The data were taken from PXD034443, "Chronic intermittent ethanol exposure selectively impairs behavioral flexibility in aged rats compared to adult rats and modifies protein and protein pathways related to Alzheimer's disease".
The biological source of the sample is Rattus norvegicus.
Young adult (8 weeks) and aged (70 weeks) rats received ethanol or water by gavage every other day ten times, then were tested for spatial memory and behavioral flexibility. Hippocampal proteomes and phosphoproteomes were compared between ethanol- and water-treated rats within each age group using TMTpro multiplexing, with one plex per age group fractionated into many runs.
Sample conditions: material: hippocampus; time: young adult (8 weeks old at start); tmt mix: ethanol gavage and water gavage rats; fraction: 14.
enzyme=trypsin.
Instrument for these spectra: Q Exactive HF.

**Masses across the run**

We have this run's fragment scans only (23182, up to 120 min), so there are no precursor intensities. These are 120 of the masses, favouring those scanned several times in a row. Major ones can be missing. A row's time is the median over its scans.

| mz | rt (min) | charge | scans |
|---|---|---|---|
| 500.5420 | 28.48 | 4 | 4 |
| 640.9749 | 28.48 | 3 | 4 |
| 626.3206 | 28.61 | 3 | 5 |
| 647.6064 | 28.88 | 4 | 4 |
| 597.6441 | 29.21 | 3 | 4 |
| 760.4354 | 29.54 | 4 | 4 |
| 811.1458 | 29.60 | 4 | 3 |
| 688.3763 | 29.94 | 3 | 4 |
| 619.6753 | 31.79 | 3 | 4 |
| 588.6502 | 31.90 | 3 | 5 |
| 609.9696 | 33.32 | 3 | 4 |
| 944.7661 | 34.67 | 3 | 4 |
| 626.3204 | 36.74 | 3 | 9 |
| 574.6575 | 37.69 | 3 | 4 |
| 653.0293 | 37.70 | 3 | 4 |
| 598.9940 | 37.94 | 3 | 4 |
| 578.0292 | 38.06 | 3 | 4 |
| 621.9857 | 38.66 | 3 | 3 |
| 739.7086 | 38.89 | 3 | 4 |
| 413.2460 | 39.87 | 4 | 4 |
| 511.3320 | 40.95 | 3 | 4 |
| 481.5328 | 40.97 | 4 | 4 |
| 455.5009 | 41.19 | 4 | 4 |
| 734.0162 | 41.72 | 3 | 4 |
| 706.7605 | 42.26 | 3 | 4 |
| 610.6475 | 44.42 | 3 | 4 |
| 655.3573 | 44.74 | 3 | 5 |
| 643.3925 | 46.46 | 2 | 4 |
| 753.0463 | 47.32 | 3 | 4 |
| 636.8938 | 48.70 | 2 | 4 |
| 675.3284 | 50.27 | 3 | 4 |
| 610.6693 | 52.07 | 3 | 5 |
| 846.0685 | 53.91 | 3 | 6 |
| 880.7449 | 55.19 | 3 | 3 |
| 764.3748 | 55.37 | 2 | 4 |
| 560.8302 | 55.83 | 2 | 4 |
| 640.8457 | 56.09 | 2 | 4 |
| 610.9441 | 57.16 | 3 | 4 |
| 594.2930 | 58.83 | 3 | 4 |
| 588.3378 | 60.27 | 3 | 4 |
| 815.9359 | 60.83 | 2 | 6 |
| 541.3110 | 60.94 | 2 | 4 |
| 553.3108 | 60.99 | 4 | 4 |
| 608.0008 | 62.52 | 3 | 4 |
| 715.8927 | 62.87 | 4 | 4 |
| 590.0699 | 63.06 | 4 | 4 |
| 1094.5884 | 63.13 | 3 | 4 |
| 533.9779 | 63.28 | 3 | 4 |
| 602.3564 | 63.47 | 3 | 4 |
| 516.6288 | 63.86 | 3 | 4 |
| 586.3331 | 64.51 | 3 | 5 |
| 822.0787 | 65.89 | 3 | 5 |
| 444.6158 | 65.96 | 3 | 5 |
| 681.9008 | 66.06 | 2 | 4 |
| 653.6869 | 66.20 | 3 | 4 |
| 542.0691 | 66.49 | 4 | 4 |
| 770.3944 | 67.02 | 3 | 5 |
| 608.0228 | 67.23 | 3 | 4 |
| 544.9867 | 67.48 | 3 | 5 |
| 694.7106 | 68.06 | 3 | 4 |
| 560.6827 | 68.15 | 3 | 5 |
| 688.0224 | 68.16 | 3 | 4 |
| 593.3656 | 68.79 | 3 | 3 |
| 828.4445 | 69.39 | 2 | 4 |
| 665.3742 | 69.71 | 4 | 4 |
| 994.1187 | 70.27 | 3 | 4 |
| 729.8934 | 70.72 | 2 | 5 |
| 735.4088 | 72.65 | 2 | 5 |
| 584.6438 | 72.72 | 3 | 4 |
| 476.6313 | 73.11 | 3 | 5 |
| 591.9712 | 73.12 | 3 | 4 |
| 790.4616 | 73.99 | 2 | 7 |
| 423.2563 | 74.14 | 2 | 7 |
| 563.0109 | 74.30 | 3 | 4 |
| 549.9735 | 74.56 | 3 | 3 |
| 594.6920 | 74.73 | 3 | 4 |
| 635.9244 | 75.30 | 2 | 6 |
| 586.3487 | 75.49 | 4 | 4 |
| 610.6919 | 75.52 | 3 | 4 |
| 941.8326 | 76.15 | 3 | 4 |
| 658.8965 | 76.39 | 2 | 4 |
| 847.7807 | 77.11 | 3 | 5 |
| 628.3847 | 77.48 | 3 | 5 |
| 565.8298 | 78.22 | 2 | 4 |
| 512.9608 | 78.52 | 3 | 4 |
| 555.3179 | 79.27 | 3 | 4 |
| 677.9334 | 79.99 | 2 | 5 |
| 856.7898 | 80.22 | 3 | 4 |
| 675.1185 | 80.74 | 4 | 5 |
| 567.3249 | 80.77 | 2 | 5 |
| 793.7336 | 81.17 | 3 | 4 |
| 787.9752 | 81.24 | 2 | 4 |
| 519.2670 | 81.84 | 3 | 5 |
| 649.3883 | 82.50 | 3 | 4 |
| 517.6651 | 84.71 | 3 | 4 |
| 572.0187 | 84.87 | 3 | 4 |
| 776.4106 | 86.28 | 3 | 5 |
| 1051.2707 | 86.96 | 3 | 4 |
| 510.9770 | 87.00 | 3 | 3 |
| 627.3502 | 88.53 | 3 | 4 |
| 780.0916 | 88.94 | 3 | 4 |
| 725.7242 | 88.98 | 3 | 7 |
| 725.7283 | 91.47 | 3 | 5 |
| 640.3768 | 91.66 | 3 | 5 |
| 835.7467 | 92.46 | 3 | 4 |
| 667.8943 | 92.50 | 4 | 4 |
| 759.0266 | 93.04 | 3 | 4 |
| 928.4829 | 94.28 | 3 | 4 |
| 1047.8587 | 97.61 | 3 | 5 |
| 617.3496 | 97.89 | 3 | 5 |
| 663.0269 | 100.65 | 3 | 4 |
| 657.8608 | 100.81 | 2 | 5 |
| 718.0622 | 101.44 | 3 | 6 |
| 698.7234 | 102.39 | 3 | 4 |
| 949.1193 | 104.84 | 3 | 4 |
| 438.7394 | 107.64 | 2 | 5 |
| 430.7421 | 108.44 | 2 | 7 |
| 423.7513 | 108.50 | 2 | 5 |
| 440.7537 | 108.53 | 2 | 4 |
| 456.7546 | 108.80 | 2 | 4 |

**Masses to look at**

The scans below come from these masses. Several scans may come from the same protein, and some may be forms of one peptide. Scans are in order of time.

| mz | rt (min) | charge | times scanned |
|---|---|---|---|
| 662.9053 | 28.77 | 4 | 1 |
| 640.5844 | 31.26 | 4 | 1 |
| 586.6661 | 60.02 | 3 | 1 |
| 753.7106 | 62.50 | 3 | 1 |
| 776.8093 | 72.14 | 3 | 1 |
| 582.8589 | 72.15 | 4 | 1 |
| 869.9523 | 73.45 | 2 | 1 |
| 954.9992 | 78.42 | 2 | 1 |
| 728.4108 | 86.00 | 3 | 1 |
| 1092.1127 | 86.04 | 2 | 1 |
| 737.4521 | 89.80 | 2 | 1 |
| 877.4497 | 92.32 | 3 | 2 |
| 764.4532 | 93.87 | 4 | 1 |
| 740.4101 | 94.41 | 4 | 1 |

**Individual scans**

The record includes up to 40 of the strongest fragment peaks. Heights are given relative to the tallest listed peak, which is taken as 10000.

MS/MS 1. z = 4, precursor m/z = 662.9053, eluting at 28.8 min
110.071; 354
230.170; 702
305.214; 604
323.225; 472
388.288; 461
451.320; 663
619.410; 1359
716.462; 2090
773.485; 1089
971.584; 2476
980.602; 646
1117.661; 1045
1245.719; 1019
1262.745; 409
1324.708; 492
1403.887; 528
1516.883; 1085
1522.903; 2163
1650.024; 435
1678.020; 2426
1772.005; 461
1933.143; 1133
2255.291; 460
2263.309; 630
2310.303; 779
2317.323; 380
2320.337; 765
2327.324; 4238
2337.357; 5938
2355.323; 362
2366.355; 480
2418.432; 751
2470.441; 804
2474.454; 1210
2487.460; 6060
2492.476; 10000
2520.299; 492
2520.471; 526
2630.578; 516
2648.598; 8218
Best match: [TMTpro]-NK[TMTpro]EHQK[TMTpro]PTGPPAK[TMTpro]
Match probability: 99%
Identified fragments: 451.32 = y1, 619.41 = y3, 716.46 = y4, 773.49 = y5, 971.58 = y7, 1403.89 = y8, 980.60 = b3, 1117.66 = b4, 1245.72 = b5, 1678.02 = b6, 1933.14 = b9, 1650.02 = a6, 2648.60 = precursor, 110.07 = immonium H, 305.21 = tag ion

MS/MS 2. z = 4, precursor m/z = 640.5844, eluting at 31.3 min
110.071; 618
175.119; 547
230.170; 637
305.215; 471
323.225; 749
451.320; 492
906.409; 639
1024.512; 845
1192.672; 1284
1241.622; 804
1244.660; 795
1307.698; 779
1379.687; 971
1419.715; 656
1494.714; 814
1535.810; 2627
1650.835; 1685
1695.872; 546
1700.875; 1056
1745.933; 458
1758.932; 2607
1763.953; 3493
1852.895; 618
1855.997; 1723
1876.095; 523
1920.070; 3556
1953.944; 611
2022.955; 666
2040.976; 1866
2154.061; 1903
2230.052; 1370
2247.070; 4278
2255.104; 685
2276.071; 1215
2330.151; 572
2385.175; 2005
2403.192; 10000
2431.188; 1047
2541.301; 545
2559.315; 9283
Best match: [TMTpro]-TLSTSDDVEDRENEK[TMTpro]GR
Match probability: 99%
Identified fragments: 175.12 = y1, 1192.67 = y7, 1307.70 = y8, 1535.81 = y10, 1650.84 = y11, 1852.90 = y13, 1953.94 = y14, 2040.98 = y15, 2154.06 = y16, 1024.51 = b7, 1419.72 = y9-NH3, 2022.96 = y15-H2O, 2559.32 = precursor, 305.22 = tag ion

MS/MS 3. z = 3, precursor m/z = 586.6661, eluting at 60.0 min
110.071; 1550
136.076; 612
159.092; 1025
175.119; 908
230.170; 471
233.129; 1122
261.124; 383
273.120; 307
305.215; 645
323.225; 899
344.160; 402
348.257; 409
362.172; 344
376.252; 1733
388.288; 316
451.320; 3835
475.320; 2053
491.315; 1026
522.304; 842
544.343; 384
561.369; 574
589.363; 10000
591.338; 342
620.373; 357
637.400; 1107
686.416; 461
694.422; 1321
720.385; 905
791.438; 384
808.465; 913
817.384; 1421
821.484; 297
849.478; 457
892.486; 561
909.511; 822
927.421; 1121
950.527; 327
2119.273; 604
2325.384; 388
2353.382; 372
Best match: [TMTpro]-AVNPYTNGWK[TMTpro]
Match probability: 99%
Identified fragments: 451.32 = y1, 637.40 = y2, 694.42 = y3, 808.47 = y4, 909.51 = y5, 376.25 = b1, 475.32 = b2, 589.36 = b3, 686.42 = b4, 849.48 = b5, 950.53 = b6, 620.37 = y2-NH3, 791.44 = y4-NH3, 892.49 = y5-NH3, 348.26 = a1, 561.37 = a3, 821.48 = a5, 233.13 = PY-CO internal, 261.12 = PY internal, 273.12 = TNG internal, 344.16 = PYT-H2O internal, 362.17 = PYT internal, 136.08 = immonium Y, 159.09 = immonium W, 305.22 = tag ion

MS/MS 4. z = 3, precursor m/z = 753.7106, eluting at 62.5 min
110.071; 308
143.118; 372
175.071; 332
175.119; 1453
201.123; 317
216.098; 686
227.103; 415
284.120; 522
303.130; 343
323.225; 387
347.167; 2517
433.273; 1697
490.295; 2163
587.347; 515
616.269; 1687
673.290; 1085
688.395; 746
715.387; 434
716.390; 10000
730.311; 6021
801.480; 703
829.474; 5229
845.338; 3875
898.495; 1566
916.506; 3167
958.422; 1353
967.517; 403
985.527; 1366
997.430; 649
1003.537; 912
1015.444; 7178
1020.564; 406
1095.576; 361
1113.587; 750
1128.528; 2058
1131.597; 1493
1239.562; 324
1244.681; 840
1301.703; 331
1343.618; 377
Best match: [TMTpro]-QGPELSSQLGLDGGPGDGDR
Match probability: 99%
Identified fragments: 175.12 = y1, 347.17 = y3, 616.27 = y6, 673.29 = y7, 730.31 = y8, 845.34 = y9, 958.42 = y10, 1015.44 = y11, 1128.53 = y12, 1343.62 = y14, 433.27 = b1, 490.30 = b2, 587.35 = b3, 716.39 = b4, 829.47 = b5, 916.51 = b6, 1003.54 = b7, 1131.60 = b8, 1244.68 = b9, 1301.70 = b10, 997.43 = y11-H2O, 1239.56 = y13-NH3, 898.50 = b6-H2O, 985.53 = b7-H2O, 1113.59 = b8-H2O, 688.40 = a4, 801.48 = a5, 175.07 = SS internal, 201.12 = LS internal, 216.10 = SQ internal, 227.10 = PE internal, 303.13 = SSQ internal

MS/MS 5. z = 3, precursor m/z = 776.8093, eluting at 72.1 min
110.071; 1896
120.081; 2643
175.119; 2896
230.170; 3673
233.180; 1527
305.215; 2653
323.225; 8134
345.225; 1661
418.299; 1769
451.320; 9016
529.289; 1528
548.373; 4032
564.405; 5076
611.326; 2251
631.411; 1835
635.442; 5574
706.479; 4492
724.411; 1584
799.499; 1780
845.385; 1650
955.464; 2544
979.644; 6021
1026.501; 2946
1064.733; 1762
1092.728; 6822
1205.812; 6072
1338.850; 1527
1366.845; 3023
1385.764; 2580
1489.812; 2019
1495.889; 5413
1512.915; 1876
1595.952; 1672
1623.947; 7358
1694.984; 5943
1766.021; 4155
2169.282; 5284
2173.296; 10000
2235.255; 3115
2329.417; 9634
Best match: [TMTpro]-LK[TMTpro]EIIC[Carbamidomethyl]EQAAIK[TMTpro]
Match probability: 99%
Identified fragments: 451.32 = y1, 564.41 = y2, 635.44 = y3, 706.48 = y4, 418.30 = b1, 979.64 = b3, 1092.73 = b4, 1205.81 = b5, 1064.73 = a4, 305.22 = tag ion

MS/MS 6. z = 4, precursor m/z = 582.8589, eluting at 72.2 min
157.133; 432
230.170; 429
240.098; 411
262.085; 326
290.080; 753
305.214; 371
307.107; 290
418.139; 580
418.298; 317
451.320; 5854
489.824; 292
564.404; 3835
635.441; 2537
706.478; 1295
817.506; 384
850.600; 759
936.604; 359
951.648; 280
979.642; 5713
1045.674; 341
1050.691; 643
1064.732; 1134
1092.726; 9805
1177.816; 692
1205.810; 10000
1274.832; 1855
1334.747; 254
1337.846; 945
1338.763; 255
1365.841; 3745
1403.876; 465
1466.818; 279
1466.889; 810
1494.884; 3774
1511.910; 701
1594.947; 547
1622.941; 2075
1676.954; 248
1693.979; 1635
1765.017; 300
Same neutral mass as scan 5, in a different charge state and at about the same time. Recurring here: that scan's b1, b3, b4, b5, y1, y2, y3 and y4.
Best match: [TMTpro]-LK[TMTpro]EIIC[Carbamidomethyl]EQAAIK[TMTpro]
Match probability: 99%
Identified fragments: 451.32 = y1, 564.40 = y2, 635.44 = y3, 706.48 = y4, 418.30 = b1, 850.60 = b2, 979.64 = b3, 1092.73 = b4, 1205.81 = b5, 1365.84 = b6, 1494.88 = b7, 1622.94 = b8, 1693.98 = b9, 1765.02 = b10, 817.51 = y5-NH3, 1676.95 = b9-NH3, 951.65 = a3, 1064.73 = a4, 1177.82 = a5, 1337.85 = a6, 1466.89 = a7, 1594.95 = a8, 262.09 = C[Carbamidomethyl]E-CO internal, 290.08 = C[Carbamidomethyl]E internal, 418.14 = C[Carbamidomethyl]EQ internal, 305.21 = tag ion

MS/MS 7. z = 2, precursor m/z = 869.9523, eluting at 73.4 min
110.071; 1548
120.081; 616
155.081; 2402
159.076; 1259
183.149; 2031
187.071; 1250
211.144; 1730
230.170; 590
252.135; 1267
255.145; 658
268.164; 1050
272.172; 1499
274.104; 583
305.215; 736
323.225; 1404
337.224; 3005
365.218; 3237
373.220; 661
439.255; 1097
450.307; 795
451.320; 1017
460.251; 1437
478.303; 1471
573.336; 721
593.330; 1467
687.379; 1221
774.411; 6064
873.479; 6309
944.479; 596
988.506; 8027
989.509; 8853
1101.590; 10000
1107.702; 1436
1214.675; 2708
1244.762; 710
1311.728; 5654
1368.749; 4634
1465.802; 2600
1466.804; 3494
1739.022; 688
Best match: DASPGPLIDVSNISTPR
Match probability: 99%
Identified fragments: 272.17 = y2, 373.22 = y3, 460.25 = y4, 573.34 = y5, 687.38 = y6, 774.41 = y7, 873.48 = y8, 988.51 = y9, 1101.59 = y10, 1214.68 = y11, 1311.73 = y12, 1368.75 = y13, 1465.80 = y14, 187.07 = b2, 274.10 = b3, 255.15 = y2-NH3, 159.08 = a2, 155.08 = PG internal, 183.15 = PL-CO internal, 211.14 = PL internal, 252.14 = PGP internal, 268.16 = GPL internal, 365.22 = PGPL internal, 439.26 = PLID internal, 478.30 = PGPLI internal, 593.33 = PGPLID internal, 989.51 = y9 isotope, 1466.80 = y14 isotope

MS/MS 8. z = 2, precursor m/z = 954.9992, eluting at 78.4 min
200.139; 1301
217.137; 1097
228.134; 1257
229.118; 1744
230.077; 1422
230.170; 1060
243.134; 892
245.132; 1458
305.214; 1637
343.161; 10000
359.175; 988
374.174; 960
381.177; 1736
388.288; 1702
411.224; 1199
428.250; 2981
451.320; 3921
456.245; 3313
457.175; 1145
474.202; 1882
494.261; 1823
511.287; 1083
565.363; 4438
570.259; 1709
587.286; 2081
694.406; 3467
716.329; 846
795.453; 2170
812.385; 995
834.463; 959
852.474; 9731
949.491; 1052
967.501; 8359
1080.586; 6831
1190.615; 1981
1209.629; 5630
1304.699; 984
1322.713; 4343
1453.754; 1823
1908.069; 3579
Best match: LDNLMLELDGTENK[TMTpro]
Match probability: 99%
Identified fragments: 451.32 = y1, 565.36 = y2, 694.41 = y3, 795.45 = y4, 852.47 = y5, 967.50 = y6, 1080.59 = y7, 1209.63 = y8, 1322.71 = y9, 1453.75 = y10, 229.12 = b2, 343.16 = b3, 456.25 = b4, 587.29 = b5, 834.46 = y5-H2O, 949.49 = y6-H2O, 1304.70 = y9-H2O, 570.26 = b5-NH3, 812.39 = b7-NH3, 428.25 = a4, 200.14 = NL-CO internal, 217.14 = LM-CO internal, 228.13 = NL internal, 230.08 = DN internal, 243.13 = LE internal, 245.13 = LM internal, 359.18 = NLM internal, 374.17 = MLE internal, 474.20 = DNLM internal, 305.21 = tag ion

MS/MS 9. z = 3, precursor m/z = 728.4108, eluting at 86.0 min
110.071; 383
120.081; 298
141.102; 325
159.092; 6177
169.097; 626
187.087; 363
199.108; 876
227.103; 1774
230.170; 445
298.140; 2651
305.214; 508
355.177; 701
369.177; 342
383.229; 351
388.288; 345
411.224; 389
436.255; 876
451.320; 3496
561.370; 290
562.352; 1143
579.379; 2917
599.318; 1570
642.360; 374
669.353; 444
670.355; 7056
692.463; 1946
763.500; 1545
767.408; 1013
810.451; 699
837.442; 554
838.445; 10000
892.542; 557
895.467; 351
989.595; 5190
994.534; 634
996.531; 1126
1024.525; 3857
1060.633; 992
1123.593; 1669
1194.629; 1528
Best match: [TMTpro]-MYAPAWVAPEALQK[TMTpro]
Match probability: 99%
Identified fragments: 451.32 = y1, 579.38 = y2, 692.46 = y3, 763.50 = y4, 892.54 = y5, 989.60 = y6, 1060.63 = y7, 436.26 = b1, 599.32 = b2, 670.36 = b3, 767.41 = b4, 838.45 = b5, 1024.53 = b6, 1123.59 = b7, 1194.63 = b8, 561.37 = y2-H2O, 562.35 = y2-NH3, 642.36 = a3, 810.45 = a5, 996.53 = a6, 141.10 = AP-CO internal, 169.10 = AP internal, 199.11 = PE-CO internal, 227.10 = PE internal, 298.14 = APE internal, 355.18 = PAW internal, 369.18 = APEA internal, 411.22 = PEAL internal, 159.09 = immonium W, 305.21 = tag ion

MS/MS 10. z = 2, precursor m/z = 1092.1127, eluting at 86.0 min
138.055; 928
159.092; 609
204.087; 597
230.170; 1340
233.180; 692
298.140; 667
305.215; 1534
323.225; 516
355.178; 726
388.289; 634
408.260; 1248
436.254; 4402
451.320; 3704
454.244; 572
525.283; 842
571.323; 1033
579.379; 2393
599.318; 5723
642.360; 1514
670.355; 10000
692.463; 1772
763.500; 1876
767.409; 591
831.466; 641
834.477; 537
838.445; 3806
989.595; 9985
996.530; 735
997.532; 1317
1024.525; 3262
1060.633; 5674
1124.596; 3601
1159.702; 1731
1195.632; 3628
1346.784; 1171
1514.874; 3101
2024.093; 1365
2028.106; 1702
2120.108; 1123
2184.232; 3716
Same neutral mass as scan 9, in a different charge state and at about the same time. Shared peaks include scan 9's b5, b6, y1, y2, y3, y4, y6 and y7.
Best match: [TMTpro]-MYAPAWVAPEALQK[TMTpro]
Match probability: 99%
Identified fragments: 451.32 = y1, 579.38 = y2, 692.46 = y3, 763.50 = y4, 989.60 = y6, 1060.63 = y7, 1159.70 = y8, 436.25 = b1, 599.32 = b2, 670.36 = b3, 767.41 = b4, 838.45 = b5, 1024.53 = b6, 408.26 = a1, 571.32 = a2, 642.36 = a3, 996.53 = a6, 298.14 = APE internal, 355.18 = PAW internal, 454.24 = PAWV internal, 525.28 = PAWVA internal, 159.09 = immonium W, 305.22 = tag ion

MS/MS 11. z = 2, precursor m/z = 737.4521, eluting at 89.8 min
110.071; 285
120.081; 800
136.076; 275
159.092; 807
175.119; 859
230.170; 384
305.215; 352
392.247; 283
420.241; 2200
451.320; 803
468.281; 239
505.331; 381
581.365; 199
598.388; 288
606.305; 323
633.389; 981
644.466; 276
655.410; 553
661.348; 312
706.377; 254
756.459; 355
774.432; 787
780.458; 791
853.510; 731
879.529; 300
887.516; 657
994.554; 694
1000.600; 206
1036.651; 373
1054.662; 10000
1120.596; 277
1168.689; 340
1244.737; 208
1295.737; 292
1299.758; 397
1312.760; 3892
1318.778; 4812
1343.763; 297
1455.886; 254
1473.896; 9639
Best match: [TMTpro]-DPSGLLISVIR
Match probability: 99%
Identified fragments: 175.12 = y1, 1054.66 = y10, 420.24 = b1, 661.35 = b4, 774.43 = b5, 887.52 = b6, 1000.60 = b7, 1036.65 = y10-H2O, 1168.69 = b9-H2O, 392.25 = a1, 1473.90 = precursor, 468.28 = PSGLL internal, 581.37 = PSGLLI internal, 305.22 = tag ion

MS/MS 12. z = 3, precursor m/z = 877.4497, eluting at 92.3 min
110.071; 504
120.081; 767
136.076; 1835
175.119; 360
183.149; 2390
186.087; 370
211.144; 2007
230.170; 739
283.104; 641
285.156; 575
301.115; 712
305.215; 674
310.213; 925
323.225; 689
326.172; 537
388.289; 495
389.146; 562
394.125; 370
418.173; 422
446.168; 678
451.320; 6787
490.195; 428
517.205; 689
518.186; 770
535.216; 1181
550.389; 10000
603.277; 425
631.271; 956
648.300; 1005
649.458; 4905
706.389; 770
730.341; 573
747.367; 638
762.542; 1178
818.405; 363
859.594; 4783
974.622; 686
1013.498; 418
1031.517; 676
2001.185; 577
Best match: EGNYAIVANVESMDYDPLVVK[TMTpro]
Match probability: 99%
Identified fragments: 451.32 = y1, 550.39 = y2, 649.46 = y3, 762.54 = y4, 859.59 = y5, 974.62 = y6, 301.12 = b3, 535.22 = b5, 648.30 = b6, 747.37 = b7, 818.41 = b8, 1031.52 = b10, 283.10 = b3-H2O, 446.17 = b4-H2O, 517.21 = b5-H2O, 518.19 = b5-NH3, 631.27 = b6-NH3, 730.34 = b7-NH3, 1013.50 = b10-H2O, 183.15 = PL-CO internal, 186.09 = AN internal, 211.14 = PL internal, 285.16 = VAN internal, 310.21 = PLV internal, 326.17 = DPL internal, 394.13 = DYD internal, 136.08 = immonium Y, 305.22 = tag ion

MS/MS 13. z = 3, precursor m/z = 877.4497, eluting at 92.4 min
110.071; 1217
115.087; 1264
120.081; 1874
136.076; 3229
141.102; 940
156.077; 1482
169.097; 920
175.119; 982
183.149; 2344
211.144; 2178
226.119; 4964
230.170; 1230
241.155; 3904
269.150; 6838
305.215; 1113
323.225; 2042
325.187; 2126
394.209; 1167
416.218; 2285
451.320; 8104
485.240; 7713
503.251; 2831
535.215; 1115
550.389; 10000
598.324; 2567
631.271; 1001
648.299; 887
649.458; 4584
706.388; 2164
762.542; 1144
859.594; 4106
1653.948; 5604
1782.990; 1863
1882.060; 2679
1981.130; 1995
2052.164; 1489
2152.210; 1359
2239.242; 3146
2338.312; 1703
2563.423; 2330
Same precursor as scan 12 and at about the same time. Shared peaks include scan 12's b5, b6, y1, y2, y3, y4 and y5.
Best match: EGNYAIVANVESMDYDPLVVK[TMTpro]
Match probability: 90%
Identified fragments: 451.32 = y1, 550.39 = y2, 649.46 = y3, 762.54 = y4, 859.59 = y5, 535.22 = b5, 648.30 = b6, 631.27 = b6-NH3, 136.08 = immonium Y, 305.22 = tag ion

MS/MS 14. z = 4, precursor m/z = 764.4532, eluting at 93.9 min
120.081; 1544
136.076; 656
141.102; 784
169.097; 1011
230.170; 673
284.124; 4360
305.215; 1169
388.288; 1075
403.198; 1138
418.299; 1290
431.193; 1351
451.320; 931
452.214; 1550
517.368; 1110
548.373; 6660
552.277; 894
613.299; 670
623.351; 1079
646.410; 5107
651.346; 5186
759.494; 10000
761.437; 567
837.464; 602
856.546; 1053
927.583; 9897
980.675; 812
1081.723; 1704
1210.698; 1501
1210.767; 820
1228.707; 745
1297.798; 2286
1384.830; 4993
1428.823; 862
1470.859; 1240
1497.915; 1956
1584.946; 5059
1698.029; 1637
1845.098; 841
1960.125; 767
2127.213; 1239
Best match: [TMTpro]-IVELPAPADFLSLSSETK[TMTpro]PK[TMTpro]
Match probability: 99%
Identified fragments: 451.32 = y1, 548.37 = y2, 980.68 = y3, 1081.72 = y4, 1210.77 = y5, 1297.80 = y6, 1384.83 = y7, 1497.92 = y8, 1584.95 = y9, 1698.03 = y10, 1845.10 = y11, 1960.13 = y12, 418.30 = b1, 517.37 = b2, 646.41 = b3, 759.49 = b4, 856.55 = b5, 927.58 = b6, 1210.70 = b9, 1470.86 = b11, 141.10 = PA-CO internal, 169.10 = PA internal, 284.12 = PAD internal, 431.19 = PADF internal, 452.21 = PAPAD internal, 120.08 = immonium F, 305.22 = tag ion

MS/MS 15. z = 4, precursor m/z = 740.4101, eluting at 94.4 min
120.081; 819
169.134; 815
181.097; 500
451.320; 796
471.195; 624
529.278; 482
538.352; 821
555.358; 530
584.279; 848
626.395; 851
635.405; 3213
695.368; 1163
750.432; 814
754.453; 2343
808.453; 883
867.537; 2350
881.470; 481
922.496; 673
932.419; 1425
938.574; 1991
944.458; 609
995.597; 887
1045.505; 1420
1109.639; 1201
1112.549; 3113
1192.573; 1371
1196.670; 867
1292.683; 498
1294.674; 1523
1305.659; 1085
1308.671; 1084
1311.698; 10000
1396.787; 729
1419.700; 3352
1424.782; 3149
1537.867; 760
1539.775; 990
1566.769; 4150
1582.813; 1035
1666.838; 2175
Best match: [TMTpro]-HIAQLAGNSDLILPVPAFNVINGGSH
Match probability: 99%
Identified fragments: 471.20 = y5, 584.28 = y6, 944.46 = y9, 1112.55 = y11, 1308.67 = y13, 555.36 = b2, 626.40 = b3, 754.45 = b4, 867.54 = b5, 938.57 = b6, 995.60 = b7, 1109.64 = b8, 1196.67 = b9, 1311.70 = b10, 1424.78 = b11, 1537.87 = b12, 1294.67 = b10-NH3, 1396.79 = a11, 529.28 = PAFNV internal, 120.08 = immonium F

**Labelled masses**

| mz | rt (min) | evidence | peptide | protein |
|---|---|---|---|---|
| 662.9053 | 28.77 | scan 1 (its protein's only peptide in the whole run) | [TMTpro]-NK[TMTpro]EHQK[TMTpro]PTGPPAK[TMTpro] | Aif1 (rests on one peptide) |
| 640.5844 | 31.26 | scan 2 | [TMTpro]-TLSTSDDVEDRENEK[TMTpro]GR | Exoc4 |
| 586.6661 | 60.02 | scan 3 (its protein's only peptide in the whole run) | [TMTpro]-AVNPYTNGWK[TMTpro] | Rbfox1 (rests on one peptide) |
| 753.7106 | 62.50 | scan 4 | [TMTpro]-QGPELSSQLGLDGGPGDGDR | Edc4 |
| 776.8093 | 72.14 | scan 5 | [TMTpro]-LK[TMTpro]EIIC[Carbamidomethyl]EQAAIK[TMTpro] | Exoc4 |
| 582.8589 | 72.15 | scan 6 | [TMTpro]-LK[TMTpro]EIIC[Carbamidomethyl]EQAAIK[TMTpro] | Exoc4 |
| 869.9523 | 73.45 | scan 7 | DASPGPLIDVSNISTPR | Exoc4 |
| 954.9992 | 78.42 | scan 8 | LDNLMLELDGTENK[TMTpro] | Eno2 |
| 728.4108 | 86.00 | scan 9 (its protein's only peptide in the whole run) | [TMTpro]-MYAPAWVAPEALQK[TMTpro] | Ilk (rests on one peptide) |
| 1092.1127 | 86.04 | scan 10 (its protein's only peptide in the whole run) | [TMTpro]-MYAPAWVAPEALQK[TMTpro] | Ilk (rests on one peptide) |
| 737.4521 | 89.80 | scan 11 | [TMTpro]-DPSGLLISVIR | Exoc4 |
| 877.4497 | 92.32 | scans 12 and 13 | EGNYAIVANVESMDYDPLVVK[TMTpro] | Exoc4 |
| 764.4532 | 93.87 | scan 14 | [TMTpro]-IVELPAPADFLSLSSETK[TMTpro]PK[TMTpro] | Edc4 |
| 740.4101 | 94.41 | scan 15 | [TMTpro]-HIAQLAGNSDLILPVPAFNVINGGSH | Eno2 |

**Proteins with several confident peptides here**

- Scans 2, 5, 6, 7, 11, 12 and 13: 5 peptides of Exocyst complex component 4 (Exoc4, Q62824). These scans cover residues 19-46, 224-240, 797-817 and 953-964 of its 975 residues.
- Scans 4 and 14: 2 peptides of Enhancer of mRNA-decapping protein 4 (Edc4, Q3ZAV8). These scans cover residues 572-591 and 791-810 of its 1407 residues.
- Scans 8 and 15: 2 peptides of Gamma-enolase (Eno2, P07323). These scans cover residues 90-103 and 133-158 of its 434 residues.